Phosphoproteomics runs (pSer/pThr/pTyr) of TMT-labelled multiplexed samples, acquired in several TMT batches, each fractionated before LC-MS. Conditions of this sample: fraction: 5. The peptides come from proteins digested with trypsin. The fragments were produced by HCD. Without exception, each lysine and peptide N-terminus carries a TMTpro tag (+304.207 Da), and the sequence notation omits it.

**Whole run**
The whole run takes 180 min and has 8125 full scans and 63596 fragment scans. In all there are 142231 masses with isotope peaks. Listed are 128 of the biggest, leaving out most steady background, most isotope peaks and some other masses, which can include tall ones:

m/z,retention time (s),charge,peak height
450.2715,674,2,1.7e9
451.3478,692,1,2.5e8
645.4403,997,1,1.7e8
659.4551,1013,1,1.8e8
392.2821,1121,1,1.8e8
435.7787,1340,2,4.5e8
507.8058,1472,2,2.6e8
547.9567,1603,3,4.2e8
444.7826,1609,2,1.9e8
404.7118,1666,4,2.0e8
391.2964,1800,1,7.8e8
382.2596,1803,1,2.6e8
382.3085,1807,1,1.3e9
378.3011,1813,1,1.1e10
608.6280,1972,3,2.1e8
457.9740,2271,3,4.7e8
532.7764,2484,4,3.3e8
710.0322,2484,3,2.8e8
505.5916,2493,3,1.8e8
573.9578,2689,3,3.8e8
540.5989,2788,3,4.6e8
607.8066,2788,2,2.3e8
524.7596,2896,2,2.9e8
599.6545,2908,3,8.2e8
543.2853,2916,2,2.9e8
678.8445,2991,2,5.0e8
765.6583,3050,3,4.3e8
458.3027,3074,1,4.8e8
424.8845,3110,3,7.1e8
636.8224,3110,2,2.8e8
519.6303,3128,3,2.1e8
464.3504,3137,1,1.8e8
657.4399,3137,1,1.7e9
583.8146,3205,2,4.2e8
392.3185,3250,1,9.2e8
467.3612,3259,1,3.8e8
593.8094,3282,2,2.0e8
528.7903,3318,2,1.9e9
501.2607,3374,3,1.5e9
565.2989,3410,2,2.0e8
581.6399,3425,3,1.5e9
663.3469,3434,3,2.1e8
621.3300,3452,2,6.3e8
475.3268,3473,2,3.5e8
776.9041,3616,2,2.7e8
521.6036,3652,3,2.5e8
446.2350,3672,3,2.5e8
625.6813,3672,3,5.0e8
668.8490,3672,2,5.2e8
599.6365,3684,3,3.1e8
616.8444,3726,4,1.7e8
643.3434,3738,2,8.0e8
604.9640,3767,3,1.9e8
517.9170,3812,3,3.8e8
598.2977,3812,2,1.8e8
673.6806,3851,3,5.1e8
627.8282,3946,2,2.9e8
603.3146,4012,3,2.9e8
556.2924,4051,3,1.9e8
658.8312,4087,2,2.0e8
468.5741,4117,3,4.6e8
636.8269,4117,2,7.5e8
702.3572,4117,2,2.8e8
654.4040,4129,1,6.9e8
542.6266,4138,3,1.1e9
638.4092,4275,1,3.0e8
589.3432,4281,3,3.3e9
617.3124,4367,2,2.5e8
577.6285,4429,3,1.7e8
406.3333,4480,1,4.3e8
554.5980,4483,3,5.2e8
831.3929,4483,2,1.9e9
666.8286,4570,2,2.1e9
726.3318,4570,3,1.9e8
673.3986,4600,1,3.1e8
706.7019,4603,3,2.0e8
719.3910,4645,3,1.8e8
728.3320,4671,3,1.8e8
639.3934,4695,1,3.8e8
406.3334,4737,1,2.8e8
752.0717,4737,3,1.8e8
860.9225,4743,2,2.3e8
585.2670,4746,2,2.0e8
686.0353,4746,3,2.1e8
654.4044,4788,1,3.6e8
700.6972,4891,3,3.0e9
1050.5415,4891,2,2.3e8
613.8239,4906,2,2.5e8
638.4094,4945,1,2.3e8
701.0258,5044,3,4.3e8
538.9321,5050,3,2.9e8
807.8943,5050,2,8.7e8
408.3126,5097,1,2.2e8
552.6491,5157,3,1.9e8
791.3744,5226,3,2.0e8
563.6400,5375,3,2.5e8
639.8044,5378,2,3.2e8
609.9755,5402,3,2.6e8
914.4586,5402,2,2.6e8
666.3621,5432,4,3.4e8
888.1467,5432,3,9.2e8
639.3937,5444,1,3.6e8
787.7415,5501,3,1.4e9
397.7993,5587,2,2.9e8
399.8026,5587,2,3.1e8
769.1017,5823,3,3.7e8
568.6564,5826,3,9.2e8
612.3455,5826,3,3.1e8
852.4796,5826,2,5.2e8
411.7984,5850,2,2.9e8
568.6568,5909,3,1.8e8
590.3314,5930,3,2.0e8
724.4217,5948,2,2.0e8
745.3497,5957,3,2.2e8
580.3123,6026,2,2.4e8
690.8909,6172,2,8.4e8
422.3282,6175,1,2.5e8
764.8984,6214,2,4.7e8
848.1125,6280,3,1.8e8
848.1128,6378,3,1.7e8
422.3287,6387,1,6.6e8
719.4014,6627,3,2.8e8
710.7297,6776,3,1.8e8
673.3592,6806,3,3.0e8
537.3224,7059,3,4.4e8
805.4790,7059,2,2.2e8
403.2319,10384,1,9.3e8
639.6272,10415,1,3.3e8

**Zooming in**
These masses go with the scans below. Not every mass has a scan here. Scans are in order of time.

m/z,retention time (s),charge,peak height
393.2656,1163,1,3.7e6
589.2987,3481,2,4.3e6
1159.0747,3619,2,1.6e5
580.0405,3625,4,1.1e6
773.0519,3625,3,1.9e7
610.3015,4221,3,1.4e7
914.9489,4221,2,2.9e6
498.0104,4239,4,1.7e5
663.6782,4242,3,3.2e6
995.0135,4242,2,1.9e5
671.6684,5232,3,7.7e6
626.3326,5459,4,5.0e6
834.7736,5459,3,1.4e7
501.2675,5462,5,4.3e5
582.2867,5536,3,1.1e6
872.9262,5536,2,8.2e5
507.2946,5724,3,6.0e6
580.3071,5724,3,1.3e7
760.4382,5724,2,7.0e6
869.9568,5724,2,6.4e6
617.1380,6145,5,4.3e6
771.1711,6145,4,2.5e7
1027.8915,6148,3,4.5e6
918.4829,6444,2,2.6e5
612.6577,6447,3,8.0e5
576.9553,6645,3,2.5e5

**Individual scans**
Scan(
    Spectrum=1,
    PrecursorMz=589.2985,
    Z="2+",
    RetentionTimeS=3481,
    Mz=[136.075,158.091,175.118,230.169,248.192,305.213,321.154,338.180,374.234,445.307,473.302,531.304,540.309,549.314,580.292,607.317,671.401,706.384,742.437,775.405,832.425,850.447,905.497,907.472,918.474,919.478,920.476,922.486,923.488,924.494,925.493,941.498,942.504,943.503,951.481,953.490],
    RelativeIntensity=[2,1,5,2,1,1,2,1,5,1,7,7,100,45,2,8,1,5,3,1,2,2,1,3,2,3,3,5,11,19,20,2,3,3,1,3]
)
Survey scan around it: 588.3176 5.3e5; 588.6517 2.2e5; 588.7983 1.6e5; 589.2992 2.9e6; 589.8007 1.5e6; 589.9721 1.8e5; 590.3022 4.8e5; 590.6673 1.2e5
Likeliest peptide: S(ph)VPTAYR (prob. 99%)
Ion assignments:
136.075 → imm Y
158.091 → y1-NH3+
175.118 → y1+
305.213 → cleaved tag
321.154 → y2-NH3+
338.180 → y2+
473.302 → b2-H3PO4+
540.309 → p-H3PO4++
580.292 → p-H2O++
607.317 → y5+
671.401 → b4-H3PO4+
706.384 → y6+
742.437 → b5-H3PO4+
905.497 → b6-H3PO4+

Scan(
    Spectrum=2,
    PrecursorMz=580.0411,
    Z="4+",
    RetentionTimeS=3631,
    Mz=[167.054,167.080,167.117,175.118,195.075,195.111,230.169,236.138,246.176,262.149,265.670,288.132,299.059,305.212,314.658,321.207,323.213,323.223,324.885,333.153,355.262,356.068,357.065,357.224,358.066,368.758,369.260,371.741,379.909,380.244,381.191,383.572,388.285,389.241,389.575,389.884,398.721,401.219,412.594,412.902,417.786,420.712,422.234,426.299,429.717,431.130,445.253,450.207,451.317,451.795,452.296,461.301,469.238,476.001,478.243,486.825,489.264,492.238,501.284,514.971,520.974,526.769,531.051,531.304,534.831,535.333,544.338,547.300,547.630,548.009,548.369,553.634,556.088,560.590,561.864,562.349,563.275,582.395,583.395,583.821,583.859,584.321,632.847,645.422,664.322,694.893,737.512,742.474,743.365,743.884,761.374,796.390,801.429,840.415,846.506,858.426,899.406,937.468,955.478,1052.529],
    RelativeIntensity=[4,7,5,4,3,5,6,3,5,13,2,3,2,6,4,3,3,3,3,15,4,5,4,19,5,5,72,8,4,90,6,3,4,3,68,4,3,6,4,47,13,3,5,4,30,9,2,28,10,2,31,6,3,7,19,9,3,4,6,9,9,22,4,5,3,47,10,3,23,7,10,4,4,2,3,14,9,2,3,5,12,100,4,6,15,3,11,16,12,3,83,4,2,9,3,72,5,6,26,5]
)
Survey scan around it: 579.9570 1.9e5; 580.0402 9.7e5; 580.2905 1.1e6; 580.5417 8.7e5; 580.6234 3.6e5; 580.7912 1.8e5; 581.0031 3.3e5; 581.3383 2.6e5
Likeliest peptide: KPS(ph)PS(ph)PPPPTATESR (prob. 98%)
Ion assignments:
167.117 → int(PP-CO)
175.118 → y1+
195.111 → int(PP)
262.149 → y2+
305.212 → cleaved tag
369.260 → b1++
381.191 → y7++
417.786 → b2++
420.712 → y8-H2O++
429.717 → y8++
452.296 → b3-H3PO4++
469.238 → y9-H2O++
478.243 → y9++
492.238 → y4+
501.284 → b3++
526.769 → y10++
563.275 → y5+
584.321 → b5-H3PO4++
632.847 → b6-H3PO4++
664.322 → y6+
737.512 → b1+
743.365 → y7-H2O+
761.374 → y7+
840.415 → y8-H2O+
858.426 → y8+
937.468 → y9-H2O+
955.478 → y9+
1052.529 → y10+

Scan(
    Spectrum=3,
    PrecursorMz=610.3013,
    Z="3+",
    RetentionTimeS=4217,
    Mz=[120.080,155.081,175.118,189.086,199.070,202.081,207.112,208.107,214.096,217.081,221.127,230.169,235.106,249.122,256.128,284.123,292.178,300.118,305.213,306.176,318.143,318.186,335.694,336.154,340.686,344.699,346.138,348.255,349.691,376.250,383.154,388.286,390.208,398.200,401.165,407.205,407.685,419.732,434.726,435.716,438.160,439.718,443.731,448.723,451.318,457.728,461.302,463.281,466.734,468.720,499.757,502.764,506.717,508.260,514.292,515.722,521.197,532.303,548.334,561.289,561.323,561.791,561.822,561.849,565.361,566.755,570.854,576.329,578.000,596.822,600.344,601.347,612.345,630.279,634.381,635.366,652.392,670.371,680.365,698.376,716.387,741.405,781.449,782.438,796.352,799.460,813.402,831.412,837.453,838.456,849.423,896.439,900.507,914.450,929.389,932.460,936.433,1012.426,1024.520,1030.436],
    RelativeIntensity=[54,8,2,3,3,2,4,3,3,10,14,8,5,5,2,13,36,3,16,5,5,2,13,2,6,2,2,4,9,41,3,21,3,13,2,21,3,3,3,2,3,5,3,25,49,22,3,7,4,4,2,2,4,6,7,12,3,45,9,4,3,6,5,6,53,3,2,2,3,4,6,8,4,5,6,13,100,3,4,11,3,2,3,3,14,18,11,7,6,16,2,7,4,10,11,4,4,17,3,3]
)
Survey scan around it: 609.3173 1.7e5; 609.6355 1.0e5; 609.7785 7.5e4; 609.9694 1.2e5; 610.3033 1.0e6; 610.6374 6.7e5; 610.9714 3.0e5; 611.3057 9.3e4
Likeliest peptide: ASS(ph)PSDTFSNK (prob. 99%)
Ion assignments:
120.080 → imm F
189.086 → int(DT-CO)
199.070 → int(DT-H2O)
202.081 → int(SN)
207.112 → int(FS-CO)
217.081 → int(DT)
221.127 → int(TF-CO)
235.106 → int(FS)
249.122 → int(TF)
300.118 → int(PSD)
305.213 → cleaved tag
318.143 → int(TFS-H2O)
318.186 → y3-NH3++
336.154 → int(TFS)
348.255 → a1+
376.250 → b1+
401.165 → int(PSDT)
451.318 → y1+
463.281 → b2+
499.757 → y6-NH3++
532.303 → b3-H3PO4+
548.334 → y2-NH3+
565.361 → y2+
630.279 → b3+
634.381 → y3-H2O+
635.366 → y3-NH3+
652.392 → y3+
716.387 → b5-H3PO4+
781.449 → y4-H2O+
782.438 → y4-NH3+
796.352 → b5-H2O+
799.460 → y4+
831.412 → b6-H3PO4+
900.507 → y5+
929.389 → b6+
932.460 → b7-H3PO4+
1012.426 → b7-H2O+
1030.436 → b7+

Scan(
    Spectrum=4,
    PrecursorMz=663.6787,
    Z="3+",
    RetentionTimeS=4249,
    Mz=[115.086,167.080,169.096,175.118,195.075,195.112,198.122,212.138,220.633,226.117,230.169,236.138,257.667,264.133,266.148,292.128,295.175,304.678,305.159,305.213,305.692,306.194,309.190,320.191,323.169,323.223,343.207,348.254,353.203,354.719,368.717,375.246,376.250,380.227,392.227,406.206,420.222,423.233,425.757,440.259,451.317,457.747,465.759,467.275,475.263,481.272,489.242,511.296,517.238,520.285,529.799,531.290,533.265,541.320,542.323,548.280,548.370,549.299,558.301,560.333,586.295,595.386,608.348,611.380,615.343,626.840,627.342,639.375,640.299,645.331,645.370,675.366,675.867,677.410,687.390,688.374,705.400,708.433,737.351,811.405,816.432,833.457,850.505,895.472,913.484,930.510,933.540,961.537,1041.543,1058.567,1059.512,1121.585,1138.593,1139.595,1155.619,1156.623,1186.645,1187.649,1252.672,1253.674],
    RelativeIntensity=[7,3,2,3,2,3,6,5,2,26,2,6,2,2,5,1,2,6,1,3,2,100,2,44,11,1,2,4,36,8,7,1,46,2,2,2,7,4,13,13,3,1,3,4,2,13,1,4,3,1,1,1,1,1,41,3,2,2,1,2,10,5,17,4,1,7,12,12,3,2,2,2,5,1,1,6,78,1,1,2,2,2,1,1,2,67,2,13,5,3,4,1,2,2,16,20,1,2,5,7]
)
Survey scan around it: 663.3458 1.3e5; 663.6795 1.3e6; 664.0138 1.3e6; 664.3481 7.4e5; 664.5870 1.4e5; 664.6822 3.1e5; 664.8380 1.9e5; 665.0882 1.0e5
Likeliest peptide: APS(ph)PPPQPQPPAPPAR (prob. 99%)
Ion assignments:
169.096 → int(PA)
175.118 → y1+
195.112 → int(PP)
198.122 → int(PQ-CO)
220.633 → y4++
226.117 → int(PQ)
266.148 → int(PPA)
304.678 → y6++
305.213 → cleaved tag
323.169 → int(PPQ)
343.207 → y3+
348.254 → a1+
353.203 → y7++
376.250 → b1+
420.222 → int(PPPQ)
423.233 → y4-NH3+
440.259 → y4+
465.759 → y9++
511.296 → y5+
531.290 → int(PPAPPA)
542.323 → b3-H3PO4+
548.280 → int(PPQPQ)
608.348 → y6+
626.840 → y12++
639.375 → b4-H3PO4+
640.299 → b3+
645.331 → int(PPPQPQ)
675.366 → y13++
688.374 → y7-NH3+
705.400 → y7+
737.351 → b4+
816.432 → y8-NH3+
833.457 → y8+
913.484 → y9-NH3+
930.510 → y9+
961.537 → b7-H3PO4+
1041.543 → y10-NH3+
1058.567 → y10+
1059.512 → b7+
1138.593 → y11-NH3+
1139.595 → y11-NH3+ M+1
1155.619 → y11+
1156.623 → y11+ M+1
1186.645 → b9-H3PO4+
1187.649 → b9-H3PO4+ M+1
1252.672 → y12+
1253.674 → y12+ M+1

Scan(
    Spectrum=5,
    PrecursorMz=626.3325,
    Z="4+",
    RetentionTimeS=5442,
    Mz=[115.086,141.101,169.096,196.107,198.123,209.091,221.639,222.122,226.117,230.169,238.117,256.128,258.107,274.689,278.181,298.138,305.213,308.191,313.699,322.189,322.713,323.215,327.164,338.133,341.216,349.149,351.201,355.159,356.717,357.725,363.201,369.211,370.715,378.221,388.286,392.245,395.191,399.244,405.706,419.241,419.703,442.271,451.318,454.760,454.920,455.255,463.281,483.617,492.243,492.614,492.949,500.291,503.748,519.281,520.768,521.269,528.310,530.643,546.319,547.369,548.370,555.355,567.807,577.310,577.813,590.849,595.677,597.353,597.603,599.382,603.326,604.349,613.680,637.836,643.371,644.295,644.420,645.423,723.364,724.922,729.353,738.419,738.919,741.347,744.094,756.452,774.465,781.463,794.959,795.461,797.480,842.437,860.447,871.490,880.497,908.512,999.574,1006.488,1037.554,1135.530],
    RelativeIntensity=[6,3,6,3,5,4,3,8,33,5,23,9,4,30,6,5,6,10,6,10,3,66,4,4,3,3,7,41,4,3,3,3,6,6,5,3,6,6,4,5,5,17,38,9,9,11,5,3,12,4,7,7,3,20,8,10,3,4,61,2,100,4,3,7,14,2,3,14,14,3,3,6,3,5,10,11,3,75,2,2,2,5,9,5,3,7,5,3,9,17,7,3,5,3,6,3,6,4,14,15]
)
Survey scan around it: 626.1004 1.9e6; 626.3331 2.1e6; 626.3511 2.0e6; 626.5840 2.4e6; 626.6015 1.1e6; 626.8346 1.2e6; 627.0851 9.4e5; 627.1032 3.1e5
Likeliest peptide: SAT(ph)PPPAEPASLPQEPPK (prob. 99%)
Ion assignments:
141.101 → int(PA-CO)
169.096 → int(PA)
198.123 → int(PQ-CO)
226.117 → int(PQ)
238.117 → int(PAS-H2O)
256.128 → int(PAS)
258.107 → int(QE)
274.689 → y2++
298.138 → int(PAE)
305.213 → cleaved tag
323.215 → y3++
355.159 → int(PQE)
363.201 → int(PPPA)
369.211 → int(PASL)
392.245 → b1+
395.191 → int(PPAE)
451.318 → y1+
463.281 → b2+
492.243 → int(PPPAE)
500.291 → y6++
546.319 → b3-H3PO4+
548.370 → y2+
643.371 → b4-H3PO4+
644.295 → b3+
645.423 → y3+
741.347 → b4+
756.452 → y4-H2O+
774.465 → y4+
908.512 → b7-H3PO4+
999.574 → y6+
1006.488 → b7+
1037.554 → b8-H3PO4+
1135.530 → b8+

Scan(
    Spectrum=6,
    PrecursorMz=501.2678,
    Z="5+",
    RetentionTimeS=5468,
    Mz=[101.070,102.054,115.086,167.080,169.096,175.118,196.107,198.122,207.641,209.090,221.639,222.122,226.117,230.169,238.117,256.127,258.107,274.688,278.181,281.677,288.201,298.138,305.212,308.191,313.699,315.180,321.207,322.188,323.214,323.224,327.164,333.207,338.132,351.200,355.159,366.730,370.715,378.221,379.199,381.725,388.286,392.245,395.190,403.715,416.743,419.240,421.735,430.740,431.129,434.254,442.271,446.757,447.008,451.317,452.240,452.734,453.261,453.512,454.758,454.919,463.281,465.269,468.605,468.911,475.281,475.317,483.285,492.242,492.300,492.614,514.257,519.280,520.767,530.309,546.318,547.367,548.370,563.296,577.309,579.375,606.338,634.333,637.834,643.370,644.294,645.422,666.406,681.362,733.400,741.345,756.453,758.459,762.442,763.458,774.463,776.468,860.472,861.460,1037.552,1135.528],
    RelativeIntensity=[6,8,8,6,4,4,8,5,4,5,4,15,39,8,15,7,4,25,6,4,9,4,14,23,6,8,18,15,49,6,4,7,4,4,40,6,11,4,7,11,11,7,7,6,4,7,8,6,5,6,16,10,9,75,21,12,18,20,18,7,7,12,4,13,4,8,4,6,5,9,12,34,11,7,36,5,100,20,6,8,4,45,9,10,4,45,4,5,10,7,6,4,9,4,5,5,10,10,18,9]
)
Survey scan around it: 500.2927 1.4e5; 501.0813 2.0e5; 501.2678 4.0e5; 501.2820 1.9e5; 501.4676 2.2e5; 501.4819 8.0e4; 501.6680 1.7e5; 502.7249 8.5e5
Same neutral mass as scan 5, in a different charge state and at about the same time. Recurring here: that scan's b4+, b8+, y1+, y2+, y2++, y3+, y3++ and y4+.
Likeliest peptide: SAT(ph)PPPAEPASLPQEPPK (prob. 98%)
Ion assignments:
101.070 → imm Q
102.054 → imm E
238.117 → int(PAS-H2O)
256.127 → int(PAS)
274.688 → y2++
298.138 → int(PAE)
305.212 → cleaved tag
323.214 → y3++
355.159 → int(PQE)
392.245 → b1+
395.190 → int(PPAE)
451.317 → y1+
463.281 → b2+
492.242 → int(PPPAE)
546.318 → b3-H3PO4+
548.370 → y2+
643.370 → b4-H3PO4+
644.294 → b3+
645.422 → y3+
741.345 → b4+
756.453 → y4-H2O+
774.463 → y4+
1037.552 → b8-H3PO4+
1135.528 → b8+

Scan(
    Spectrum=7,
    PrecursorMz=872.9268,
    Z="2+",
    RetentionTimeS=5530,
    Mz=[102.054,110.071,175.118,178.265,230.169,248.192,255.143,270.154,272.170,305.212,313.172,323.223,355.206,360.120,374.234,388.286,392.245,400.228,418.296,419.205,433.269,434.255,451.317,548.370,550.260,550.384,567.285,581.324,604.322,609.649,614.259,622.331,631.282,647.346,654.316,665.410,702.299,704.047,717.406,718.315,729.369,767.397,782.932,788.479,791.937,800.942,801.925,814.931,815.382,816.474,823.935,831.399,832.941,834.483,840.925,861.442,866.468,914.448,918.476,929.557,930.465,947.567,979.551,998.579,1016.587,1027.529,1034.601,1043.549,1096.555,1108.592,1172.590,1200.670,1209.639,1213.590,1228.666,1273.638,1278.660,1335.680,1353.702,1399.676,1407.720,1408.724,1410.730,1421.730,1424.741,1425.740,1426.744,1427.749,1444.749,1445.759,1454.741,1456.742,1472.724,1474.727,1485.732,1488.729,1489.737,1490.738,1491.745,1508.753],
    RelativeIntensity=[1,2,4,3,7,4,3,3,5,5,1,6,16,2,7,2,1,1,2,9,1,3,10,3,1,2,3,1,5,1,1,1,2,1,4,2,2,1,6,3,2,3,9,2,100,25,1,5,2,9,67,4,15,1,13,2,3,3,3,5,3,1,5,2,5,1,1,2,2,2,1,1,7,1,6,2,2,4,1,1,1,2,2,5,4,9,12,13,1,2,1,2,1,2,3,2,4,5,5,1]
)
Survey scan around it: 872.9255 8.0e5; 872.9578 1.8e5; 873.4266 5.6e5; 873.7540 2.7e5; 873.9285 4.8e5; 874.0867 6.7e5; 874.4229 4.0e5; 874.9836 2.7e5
Likeliest peptide: S(ph)TELVLSPDM(ox)PR (prob. 90%) or ST(ph)ELVLSPDM(ox)PR (prob. 10%)
Positional isomers that this scan does not fully resolve.
Ion assignments, taking the likeliest candidate:
102.054 → imm E
175.118 → y1+
255.143 → y2-NH3+
272.170 → y2+
305.212 → cleaved tag
355.206 → y3-CH4SO+
360.120 → int(PDM(ox))
419.205 → y3+
567.285 → y5-CH4SO+
604.322 → b3-H3PO4+
614.259 → y5-NH3+
631.282 → y5+
654.316 → y6-CH4SO+
702.299 → b3+
717.406 → b4-H3PO4+
718.315 → y6+
767.397 → y7-CH4SO+
815.382 → b4+
816.474 → b5-H3PO4+
823.935 → p-H3PO4++
831.399 → y7+
840.925 → p-CH4SO++
866.468 → y8-CH4SO+
914.448 → b5+
929.557 → b6-H3PO4+
930.465 → y8+
979.551 → y9-CH4SO+
1016.587 → b7-H3PO4+
1027.529 → b6+
1043.549 → y9+
1096.555 → b7-H2O+
1108.592 → y10-CH4SO+
1172.590 → y10+
1209.639 → y11-CH4SO+
1228.666 → b9-H3PO4+
1273.638 → y11+

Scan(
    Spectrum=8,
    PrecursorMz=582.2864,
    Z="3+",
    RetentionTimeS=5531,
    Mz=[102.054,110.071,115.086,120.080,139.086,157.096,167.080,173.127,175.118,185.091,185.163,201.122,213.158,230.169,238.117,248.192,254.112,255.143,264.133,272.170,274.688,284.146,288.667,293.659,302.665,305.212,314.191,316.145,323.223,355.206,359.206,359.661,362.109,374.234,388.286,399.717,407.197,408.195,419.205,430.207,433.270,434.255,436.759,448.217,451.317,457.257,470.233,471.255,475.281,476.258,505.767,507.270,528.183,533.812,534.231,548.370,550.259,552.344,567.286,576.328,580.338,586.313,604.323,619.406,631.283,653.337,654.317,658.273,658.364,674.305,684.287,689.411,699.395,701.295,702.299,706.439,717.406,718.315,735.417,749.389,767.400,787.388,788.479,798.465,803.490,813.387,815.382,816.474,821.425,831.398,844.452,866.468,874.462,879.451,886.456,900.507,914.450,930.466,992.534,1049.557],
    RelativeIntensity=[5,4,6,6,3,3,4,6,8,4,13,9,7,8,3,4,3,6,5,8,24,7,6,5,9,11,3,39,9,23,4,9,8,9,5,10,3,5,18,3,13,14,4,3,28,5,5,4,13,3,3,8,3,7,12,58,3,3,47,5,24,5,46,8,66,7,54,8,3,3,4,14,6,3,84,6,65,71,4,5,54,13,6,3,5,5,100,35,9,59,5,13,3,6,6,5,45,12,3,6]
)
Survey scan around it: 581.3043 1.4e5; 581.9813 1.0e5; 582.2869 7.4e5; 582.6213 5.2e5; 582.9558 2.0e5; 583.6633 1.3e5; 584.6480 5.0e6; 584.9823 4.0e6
Same neutral mass as scan 7, at another charge and at about the same time. Recurring here: that scan's b5+, y1+, y2+, y3+, y5+, y6+, y7+ and y8+.
Likeliest peptide: S(ph)TELVLSPDM(ox)PR (prob. 80%) or ST(ph)ELVLSPDM(ox)PR (prob. 15%)
Positional isomers that this scan does not fully resolve.
Ion assignments, taking the likeliest candidate:
102.054 → imm E
157.096 → int(SP-CO)
167.080 → int(SP-H2O)
173.127 → int(LS-CO)
175.118 → y1+
185.091 → int(SP)
185.163 → int(LV-CO)
201.122 → int(LS)
213.158 → int(LV)
255.143 → y2-NH3+
272.170 → y2+
284.146 → y5-CH4SO++
305.212 → cleaved tag
316.145 → y5++
355.206 → y3-CH4SO+
359.661 → y6++
407.197 → y7-H2O++
419.205 → y3+
470.233 → y4-CH4SO+
475.281 → b2-H3PO4+
534.231 → y4+
567.286 → y5-CH4SO+
604.323 → b3-H3PO4+
631.283 → y5+
654.317 → y6-CH4SO+
674.305 → a3+
684.287 → b3-H2O+
702.299 → b3+
717.406 → b4-H3PO4+
718.315 → y6+
767.400 → y7-CH4SO+
787.388 → a4+
813.387 → y7-H2O+
815.382 → b4+
816.474 → b5-H3PO4+
831.398 → y7+
866.468 → y8-CH4SO+
886.456 → a5+
914.450 → b5+
930.466 → y8+

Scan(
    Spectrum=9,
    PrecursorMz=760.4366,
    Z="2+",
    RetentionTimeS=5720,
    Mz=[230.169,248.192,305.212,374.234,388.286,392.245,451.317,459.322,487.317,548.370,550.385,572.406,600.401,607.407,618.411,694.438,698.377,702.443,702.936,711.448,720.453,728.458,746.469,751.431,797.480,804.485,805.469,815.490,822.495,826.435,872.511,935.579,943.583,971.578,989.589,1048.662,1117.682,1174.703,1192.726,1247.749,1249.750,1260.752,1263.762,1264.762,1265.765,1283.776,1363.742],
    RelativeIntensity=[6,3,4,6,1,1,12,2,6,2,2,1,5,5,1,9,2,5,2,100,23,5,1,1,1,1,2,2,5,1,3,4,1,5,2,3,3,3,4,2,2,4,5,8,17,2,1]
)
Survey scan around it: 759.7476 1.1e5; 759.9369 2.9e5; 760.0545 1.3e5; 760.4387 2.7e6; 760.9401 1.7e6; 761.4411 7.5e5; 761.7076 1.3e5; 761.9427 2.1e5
Likeliest peptide: S(ph)LLQSGVK (prob. 99%)
Ion assignments:
305.212 → cleaved tag
451.317 → y1+
487.317 → b2-H3PO4+
550.385 → y2+
600.401 → b3-H3PO4+
607.407 → y3+
694.438 → y4+
698.377 → b3+
711.448 → p-H3PO4++
728.458 → b4-H3PO4+
751.431 → p-H2O++
804.485 → y5-H2O+
805.469 → y5-NH3+
815.490 → b5-H3PO4+
822.495 → y5+
826.435 → b4+
872.511 → b6-H3PO4+
935.579 → y6+
971.578 → b7-H3PO4+
1048.662 → y7+

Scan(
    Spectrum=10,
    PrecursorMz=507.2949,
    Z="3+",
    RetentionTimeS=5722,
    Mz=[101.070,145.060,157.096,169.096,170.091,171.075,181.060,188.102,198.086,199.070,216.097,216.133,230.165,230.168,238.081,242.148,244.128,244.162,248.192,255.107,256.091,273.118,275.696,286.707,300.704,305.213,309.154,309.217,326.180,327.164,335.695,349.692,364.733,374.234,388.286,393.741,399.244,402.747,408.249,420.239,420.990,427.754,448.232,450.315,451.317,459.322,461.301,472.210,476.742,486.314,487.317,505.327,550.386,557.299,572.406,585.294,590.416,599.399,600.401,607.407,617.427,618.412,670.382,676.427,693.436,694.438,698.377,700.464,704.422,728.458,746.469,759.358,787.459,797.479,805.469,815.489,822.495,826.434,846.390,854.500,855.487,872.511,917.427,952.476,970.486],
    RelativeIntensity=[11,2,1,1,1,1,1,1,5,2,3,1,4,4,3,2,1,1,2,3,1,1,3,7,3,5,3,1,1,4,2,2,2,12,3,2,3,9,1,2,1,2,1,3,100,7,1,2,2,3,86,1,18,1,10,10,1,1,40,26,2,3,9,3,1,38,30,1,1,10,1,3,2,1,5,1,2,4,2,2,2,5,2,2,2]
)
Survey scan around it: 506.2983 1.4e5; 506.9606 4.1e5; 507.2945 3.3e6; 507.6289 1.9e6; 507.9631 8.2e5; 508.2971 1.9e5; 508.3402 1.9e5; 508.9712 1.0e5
Same neutral mass as scan 9, in a different charge state and at about the same time. The peaks in common include that scan's b3+, b4+, y1+, y2+, y3+, y4+ and y5+.
Likeliest peptide: S(ph)LLQSGVK (prob. 99%)
Ion assignments:
101.070 → imm Q
145.060 → int(SG)
157.096 → int(GV)
188.102 → int(QS-CO)
198.086 → int(QS-H2O)
216.097 → int(QS)
242.148 → int(LQ)
244.128 → int(SGV)
255.107 → int(QSG-H2O)
273.118 → int(QSG)
275.696 → y2++
305.213 → cleaved tag
402.747 → y5-H2O++
451.317 → y1+
472.210 → b1+
487.317 → b2-H3PO4+
550.386 → y2+
557.299 → a2+
585.294 → b2+
600.401 → b3-H3PO4+
607.407 → y3+
670.382 → a3+
676.427 → y4-H2O+
694.438 → y4+
698.377 → b3+
728.458 → b4-H3PO4+
805.469 → y5-NH3+
815.489 → b5-H3PO4+
822.495 → y5+
826.434 → b4+
872.511 → b6-H3PO4+
952.476 → b6-H2O+
970.486 → b6+

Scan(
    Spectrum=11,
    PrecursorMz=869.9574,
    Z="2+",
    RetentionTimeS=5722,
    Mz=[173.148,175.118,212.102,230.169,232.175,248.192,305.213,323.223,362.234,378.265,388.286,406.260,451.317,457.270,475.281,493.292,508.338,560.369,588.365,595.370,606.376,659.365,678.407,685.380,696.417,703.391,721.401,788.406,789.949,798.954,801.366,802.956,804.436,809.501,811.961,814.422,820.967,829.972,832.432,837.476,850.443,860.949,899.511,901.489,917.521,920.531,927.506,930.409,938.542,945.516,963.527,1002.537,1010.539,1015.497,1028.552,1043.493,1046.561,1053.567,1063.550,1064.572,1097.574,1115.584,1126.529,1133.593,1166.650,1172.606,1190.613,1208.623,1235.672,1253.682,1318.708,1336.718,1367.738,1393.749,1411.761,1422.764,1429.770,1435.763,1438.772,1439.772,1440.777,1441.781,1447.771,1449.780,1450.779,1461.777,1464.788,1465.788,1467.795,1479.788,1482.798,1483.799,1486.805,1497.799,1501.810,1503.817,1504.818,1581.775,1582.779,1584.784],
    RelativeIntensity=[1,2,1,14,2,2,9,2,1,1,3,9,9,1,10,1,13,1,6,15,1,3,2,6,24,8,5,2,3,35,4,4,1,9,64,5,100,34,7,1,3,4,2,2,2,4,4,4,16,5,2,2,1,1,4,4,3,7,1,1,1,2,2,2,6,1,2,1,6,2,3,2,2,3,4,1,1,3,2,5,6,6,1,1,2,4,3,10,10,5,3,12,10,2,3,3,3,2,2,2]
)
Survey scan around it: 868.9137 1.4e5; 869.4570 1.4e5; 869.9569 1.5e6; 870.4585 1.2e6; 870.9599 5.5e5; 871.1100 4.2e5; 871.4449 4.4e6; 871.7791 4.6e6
Likeliest peptide: TS(ph)LDEITSGK (prob. 98%)
Ion assignments:
305.213 → cleaved tag
378.265 → a1+
406.260 → b1+
451.317 → y1+
475.281 → b2-H3PO4+
508.338 → y2+
588.365 → b3-H3PO4+
595.370 → y3+
678.407 → y4-H2O+
696.417 → y4+
703.391 → b4-H3PO4+
801.366 → b4+
809.501 → y5+
820.967 → p-H3PO4++
832.432 → b5-H3PO4+
860.949 → p-H2O++
920.531 → y6-H2O+
930.409 → b5+
938.542 → y6+
945.516 → b6-H3PO4+
1015.497 → a6+
1043.493 → b6+
1046.561 → b7-H3PO4+
1053.567 → y7+
1126.529 → b7-H2O+
1133.593 → b8-H3PO4+
1166.650 → y8+
1190.613 → b9-H3PO4+
1235.672 → y9-H3PO4+

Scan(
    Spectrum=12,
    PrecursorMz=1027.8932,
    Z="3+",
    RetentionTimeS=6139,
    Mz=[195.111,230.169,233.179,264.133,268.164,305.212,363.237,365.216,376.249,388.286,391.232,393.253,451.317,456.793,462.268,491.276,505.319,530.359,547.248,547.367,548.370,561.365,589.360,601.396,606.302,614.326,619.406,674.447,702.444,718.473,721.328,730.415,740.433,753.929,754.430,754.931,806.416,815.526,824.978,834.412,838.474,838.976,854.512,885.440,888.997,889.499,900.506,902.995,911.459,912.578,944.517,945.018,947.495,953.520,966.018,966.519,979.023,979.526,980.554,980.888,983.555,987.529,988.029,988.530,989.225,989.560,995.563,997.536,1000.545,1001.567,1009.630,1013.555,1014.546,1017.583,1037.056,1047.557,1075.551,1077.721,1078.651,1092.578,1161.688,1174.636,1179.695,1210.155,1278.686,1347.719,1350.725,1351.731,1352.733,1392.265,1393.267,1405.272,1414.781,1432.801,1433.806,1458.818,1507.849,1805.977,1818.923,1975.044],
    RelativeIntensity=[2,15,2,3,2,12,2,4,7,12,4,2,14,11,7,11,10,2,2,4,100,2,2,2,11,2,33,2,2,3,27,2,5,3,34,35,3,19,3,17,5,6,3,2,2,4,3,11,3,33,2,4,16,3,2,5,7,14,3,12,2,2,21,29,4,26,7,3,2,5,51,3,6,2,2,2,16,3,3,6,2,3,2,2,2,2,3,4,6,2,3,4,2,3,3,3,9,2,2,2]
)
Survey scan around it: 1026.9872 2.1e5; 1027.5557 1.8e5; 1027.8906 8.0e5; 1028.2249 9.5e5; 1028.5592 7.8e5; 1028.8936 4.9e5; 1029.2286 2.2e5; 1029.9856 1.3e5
Likeliest peptide: ADDDIIQKPAETS(ph)PPPVAPK (prob. 95%) or ADDDIIQKPAET(ph)SPPPVAPK (prob. 5%)
Positional isomers that this scan does not fully resolve.
Ion assignments, taking the likeliest candidate:
195.111 → int(PP)
268.164 → int(PVA)
305.212 → cleaved tag
365.216 → int(PPVA)
376.249 → b1+
391.232 → int(PPPV)
451.317 → y1+
456.793 → y6++
462.268 → int(PPPVA)
491.276 → b2+
505.319 → y7++
530.359 → y2-H2O+
548.370 → y2+
561.365 → int(QK)
601.396 → y3-H2O+
606.302 → b3+
619.406 → y3+
674.447 → int(IQK)
718.473 → y4+
721.328 → b4+
754.430 → b8++
754.931 → b8++ M+1
806.416 → a5+
815.526 → y5+
834.412 → b5+
838.474 → b10++
838.976 → b10++ M+1
902.995 → b11++
912.578 → y6+
944.517 → b12-H2O++
947.495 → b6+
953.520 → b12++
988.029 → b13-H3PO4++
988.530 → b13-H3PO4++ M+1
1009.630 → y7+
1047.557 → a7+
1075.551 → b7+
1078.651 → y8-H3PO4+
1179.695 → y9-H3PO4+
1507.849 → b8+
1975.044 → b13-H3PO4+

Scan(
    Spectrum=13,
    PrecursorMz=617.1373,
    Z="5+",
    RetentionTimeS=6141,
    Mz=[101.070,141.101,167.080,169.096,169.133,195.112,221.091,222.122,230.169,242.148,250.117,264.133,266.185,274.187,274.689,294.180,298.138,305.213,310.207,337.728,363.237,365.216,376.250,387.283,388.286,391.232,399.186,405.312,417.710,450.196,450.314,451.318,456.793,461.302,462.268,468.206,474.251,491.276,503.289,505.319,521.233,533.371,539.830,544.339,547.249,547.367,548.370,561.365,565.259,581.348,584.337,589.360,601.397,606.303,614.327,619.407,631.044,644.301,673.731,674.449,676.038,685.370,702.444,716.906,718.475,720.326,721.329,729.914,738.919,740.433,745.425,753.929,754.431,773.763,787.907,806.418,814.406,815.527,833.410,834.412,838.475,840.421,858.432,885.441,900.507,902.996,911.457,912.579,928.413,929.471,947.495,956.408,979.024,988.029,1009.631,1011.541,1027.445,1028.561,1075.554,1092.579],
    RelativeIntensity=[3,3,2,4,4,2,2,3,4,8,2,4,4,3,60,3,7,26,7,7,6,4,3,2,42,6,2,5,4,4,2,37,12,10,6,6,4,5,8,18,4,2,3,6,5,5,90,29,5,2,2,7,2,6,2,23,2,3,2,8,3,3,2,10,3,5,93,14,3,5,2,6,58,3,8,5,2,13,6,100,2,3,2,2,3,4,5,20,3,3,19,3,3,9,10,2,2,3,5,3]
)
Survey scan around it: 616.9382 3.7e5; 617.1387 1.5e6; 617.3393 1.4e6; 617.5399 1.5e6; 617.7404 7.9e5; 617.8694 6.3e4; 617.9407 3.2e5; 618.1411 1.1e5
Same neutral mass as scan 12, in a different charge state and at about the same time. Shared peaks include scan 12's y2+, y3+, y4+, y5+, y6+, y6++, y7+ and y7++.
Likeliest peptide: ADDDIIQKPAETS(ph)PPPVAPK (prob. 95%)
Ion assignments:
101.070 → imm Q
141.101 → int(PA-CO)
169.096 → int(PA)
195.112 → int(PP)
242.148 → int(IQ)
274.689 → y2++
294.180 → int(PPV)
298.138 → int(PAE)
305.213 → cleaved tag
310.207 → y3++
365.216 → int(PPVA)
376.250 → b1+
391.232 → int(PPPV)
399.186 → int(PAET)
451.318 → y1+
456.793 → y6++
462.268 → int(PPPVA)
491.276 → b2+
505.319 → y7++
533.371 → int(QK-CO)
539.830 → y8-H3PO4++
548.370 → y2+
561.365 → int(QK)
601.397 → y3-H2O+
606.303 → b3+
619.407 → y3+
674.449 → int(IQK)
718.475 → y4+
721.329 → b4+
738.919 → y12-H3PO4++
745.425 → b8-H2O++
754.431 → b8++
787.907 → y12++
806.418 → a5+
815.527 → y5+
834.412 → b5+
838.475 → b10++
902.996 → b11++
912.579 → y6+
947.495 → b6+
988.029 → b13-H3PO4++
1009.631 → y7+
1075.554 → b7+

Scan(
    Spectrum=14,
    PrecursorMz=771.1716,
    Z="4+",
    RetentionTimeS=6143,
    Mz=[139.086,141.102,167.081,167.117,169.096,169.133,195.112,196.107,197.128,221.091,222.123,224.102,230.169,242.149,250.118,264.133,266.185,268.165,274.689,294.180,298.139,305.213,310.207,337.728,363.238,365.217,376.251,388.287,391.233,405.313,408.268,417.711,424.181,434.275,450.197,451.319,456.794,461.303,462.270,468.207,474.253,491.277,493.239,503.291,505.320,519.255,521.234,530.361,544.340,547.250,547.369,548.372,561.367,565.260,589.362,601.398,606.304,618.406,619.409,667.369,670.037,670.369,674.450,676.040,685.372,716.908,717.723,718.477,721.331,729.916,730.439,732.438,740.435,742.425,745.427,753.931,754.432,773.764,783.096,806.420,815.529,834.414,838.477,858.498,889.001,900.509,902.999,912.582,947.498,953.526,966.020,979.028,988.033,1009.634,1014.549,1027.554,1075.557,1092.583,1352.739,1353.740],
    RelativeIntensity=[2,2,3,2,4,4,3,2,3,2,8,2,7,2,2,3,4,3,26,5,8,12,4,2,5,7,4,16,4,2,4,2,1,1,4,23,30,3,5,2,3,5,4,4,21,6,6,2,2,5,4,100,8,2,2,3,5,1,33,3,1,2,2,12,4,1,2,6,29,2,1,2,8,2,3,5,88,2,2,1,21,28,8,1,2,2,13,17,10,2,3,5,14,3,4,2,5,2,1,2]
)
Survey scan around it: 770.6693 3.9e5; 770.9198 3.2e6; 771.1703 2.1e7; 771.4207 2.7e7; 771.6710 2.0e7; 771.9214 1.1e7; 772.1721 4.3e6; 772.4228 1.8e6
The same neutral mass as scan 12, in a different charge state and at about the same time. Recurring here: scan 12's y2+, y3+, y4+, y5+, y6+, y6++, y7+ and y7++.
Likeliest peptide: ADDDIIQKPAETS(ph)PPPVAPK (prob. 90%) or ADDDIIQKPAET(ph)SPPPVAPK (prob. 5%)
Positional isomers that this scan does not fully resolve.
Ion assignments, taking the likeliest candidate:
141.102 → int(PA-CO)
167.117 → int(PP-CO)
169.096 → int(PA)
169.133 → int(PV-CO)
195.112 → int(PP)
197.128 → int(PV)
242.149 → int(IQ)
268.165 → int(PVA)
274.689 → y2++
294.180 → int(PPV)
298.139 → int(PAE)
305.213 → cleaved tag
310.207 → y3++
365.217 → int(PPVA)
376.251 → b1+
391.233 → int(PPPV)
408.268 → y5++
451.319 → y1+
456.794 → y6++
462.270 → int(PPPVA)
491.277 → b2+
505.320 → y7++
530.361 → y2-H2O+
548.372 → y2+
561.367 → int(QK)
601.398 → y3-H2O+
606.304 → b3+
619.409 → y3+
674.450 → int(IQK)
718.477 → y4+
721.331 → b4+
730.439 → int(KPAE)
745.427 → b8-H2O++
754.432 → b8++
806.420 → a5+
815.529 → y5+
834.414 → b5+
838.477 → b10++
902.999 → b11++
912.582 → y6+
947.498 → b6+
953.526 → b12++
988.033 → b13-H3PO4++
1009.634 → y7+
1075.557 → b7+

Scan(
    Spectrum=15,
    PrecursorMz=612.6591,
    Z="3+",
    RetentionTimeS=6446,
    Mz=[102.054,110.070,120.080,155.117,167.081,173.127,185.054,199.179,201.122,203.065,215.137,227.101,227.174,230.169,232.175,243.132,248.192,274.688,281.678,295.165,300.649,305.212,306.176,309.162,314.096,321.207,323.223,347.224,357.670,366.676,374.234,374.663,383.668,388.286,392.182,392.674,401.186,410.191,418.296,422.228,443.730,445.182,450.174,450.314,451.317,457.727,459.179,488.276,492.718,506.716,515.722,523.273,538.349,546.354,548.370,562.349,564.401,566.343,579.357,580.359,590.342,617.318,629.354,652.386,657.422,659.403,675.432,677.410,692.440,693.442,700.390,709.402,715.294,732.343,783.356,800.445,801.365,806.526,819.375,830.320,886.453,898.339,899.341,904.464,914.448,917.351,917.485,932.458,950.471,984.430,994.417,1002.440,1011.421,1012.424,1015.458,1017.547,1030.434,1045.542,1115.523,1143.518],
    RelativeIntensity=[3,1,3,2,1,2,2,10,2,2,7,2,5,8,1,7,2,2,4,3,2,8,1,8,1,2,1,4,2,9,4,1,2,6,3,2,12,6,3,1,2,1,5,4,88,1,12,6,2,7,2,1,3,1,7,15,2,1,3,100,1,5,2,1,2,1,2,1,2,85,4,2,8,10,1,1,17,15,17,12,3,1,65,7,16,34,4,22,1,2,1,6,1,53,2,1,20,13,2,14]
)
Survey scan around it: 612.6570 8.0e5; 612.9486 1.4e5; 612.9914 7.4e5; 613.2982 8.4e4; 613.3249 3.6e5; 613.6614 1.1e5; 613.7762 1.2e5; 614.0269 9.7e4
Likeliest peptide: S(ph)NEDSLILEK (prob. 98%)
Ion assignments:
102.054 → imm E
173.127 → int(SL-CO)
185.054 → int(DS-H2O)
199.179 → int(LI-CO)
201.122 → int(SL)
203.065 → int(DS)
215.137 → int(LE-CO)
227.174 → int(LI)
243.132 → int(LE)
281.678 → y2-H2O++
305.212 → cleaved tag
347.224 → y3++
451.317 → y1+
488.276 → b2-H3PO4+
562.349 → y2-H2O+
580.359 → y2+
617.318 → b3-H3PO4+
675.432 → y3-H2O+
693.442 → y3+
715.294 → b3+
732.343 → b4-H3PO4+
806.526 → y4+
819.375 → b5-H3PO4+
830.320 → b4+
899.341 → b5-H2O+
917.351 → b5+
932.458 → b6-H3PO4+
1002.440 → a6+
1012.424 → b6-H2O+
1030.434 → b6+
1045.542 → b7-H3PO4+
1115.523 → a7+
1143.518 → b7+

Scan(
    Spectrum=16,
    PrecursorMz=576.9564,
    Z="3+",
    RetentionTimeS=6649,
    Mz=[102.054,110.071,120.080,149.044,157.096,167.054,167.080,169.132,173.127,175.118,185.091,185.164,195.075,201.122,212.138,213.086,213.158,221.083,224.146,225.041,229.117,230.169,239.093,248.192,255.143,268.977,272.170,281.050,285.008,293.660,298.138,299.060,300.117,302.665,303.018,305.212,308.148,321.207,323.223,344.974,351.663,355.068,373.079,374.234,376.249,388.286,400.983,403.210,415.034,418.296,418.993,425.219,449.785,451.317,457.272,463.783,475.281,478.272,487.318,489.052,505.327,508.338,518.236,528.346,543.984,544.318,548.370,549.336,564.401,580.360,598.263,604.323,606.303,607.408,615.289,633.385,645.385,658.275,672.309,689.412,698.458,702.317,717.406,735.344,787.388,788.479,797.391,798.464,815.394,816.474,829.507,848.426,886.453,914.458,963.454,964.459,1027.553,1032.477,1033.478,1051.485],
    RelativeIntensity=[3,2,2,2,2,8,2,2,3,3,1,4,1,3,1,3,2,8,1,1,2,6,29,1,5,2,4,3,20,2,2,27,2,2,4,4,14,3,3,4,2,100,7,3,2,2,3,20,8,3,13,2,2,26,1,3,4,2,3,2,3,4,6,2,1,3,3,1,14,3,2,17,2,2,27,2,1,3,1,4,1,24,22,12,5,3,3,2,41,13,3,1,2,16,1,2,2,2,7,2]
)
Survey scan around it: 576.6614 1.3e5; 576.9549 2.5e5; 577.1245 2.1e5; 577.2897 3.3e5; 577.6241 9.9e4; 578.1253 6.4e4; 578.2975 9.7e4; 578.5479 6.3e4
Relative to scan 7, this peptide measures about 15.99 Da lighter. The peaks in common include that scan's b5+, y1+ and y2+. Moved by the same mass: that scan's y3+ to 403.210, y5+ to 615.289, y6+ to 702.317.
Likeliest peptide: S(ph)TELVLSPDMPR (prob. 80%) or ST(ph)ELVLSPDMPR (prob. 20%)
Positional isomers that this scan does not fully resolve.
Ion assignments, taking the likeliest candidate:
102.054 → imm E
175.118 → y1+
255.143 → y2-NH3+
272.170 → y2+
300.117 → int(SPD)
305.212 → cleaved tag
308.148 → y5++
351.663 → y6++
403.210 → y3+
475.281 → b2-H3PO4+
518.236 → y4+
598.263 → y5-NH3+
604.323 → b3-H3PO4+
615.289 → y5+
702.317 → y6+
717.406 → b4-H3PO4+
797.391 → y7-H2O+
816.474 → b5-H3PO4+
886.453 → a5+
914.458 → b5+

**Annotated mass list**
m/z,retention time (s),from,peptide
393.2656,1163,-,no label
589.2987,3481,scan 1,S(ph)VPTAYR
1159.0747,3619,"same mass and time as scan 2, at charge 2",KPS(ph)PS(ph)PPPPTATESR
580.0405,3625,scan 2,KPS(ph)PS(ph)PPPPTATESR
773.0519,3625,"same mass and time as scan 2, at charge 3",KPS(ph)PS(ph)PPPPTATESR
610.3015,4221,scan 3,ASS(ph)PSDTFSNK
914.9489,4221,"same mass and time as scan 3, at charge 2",ASS(ph)PSDTFSNK
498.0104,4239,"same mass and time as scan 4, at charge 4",APS(ph)PPPQPQPPAPPAR
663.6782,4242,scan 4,APS(ph)PPPQPQPPAPPAR
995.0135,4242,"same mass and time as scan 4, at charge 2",APS(ph)PPPQPQPPAPPAR
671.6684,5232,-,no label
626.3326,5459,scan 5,SAT(ph)PPPAEPASLPQEPPK
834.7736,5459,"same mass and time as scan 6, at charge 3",SAT(ph)PPPAEPASLPQEPPK
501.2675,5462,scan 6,SAT(ph)PPPAEPASLPQEPPK
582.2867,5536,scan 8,S(ph)TELVLSPDM(ox)PR (site uncertain)
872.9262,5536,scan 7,S(ph)TELVLSPDM(ox)PR (site uncertain)
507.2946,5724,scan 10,S(ph)LLQSGVK
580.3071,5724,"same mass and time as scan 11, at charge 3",TS(ph)LDEITSGK
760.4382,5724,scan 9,S(ph)LLQSGVK
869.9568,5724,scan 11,TS(ph)LDEITSGK
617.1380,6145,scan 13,ADDDIIQKPAETS(ph)PPPVAPK
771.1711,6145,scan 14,ADDDIIQKPAETS(ph)PPPVAPK (site uncertain)
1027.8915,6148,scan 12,ADDDIIQKPAETS(ph)PPPVAPK (site uncertain)
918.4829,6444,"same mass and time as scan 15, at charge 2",S(ph)NEDSLILEK
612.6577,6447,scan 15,S(ph)NEDSLILEK
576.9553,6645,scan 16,S(ph)TELVLSPDMPR (site uncertain)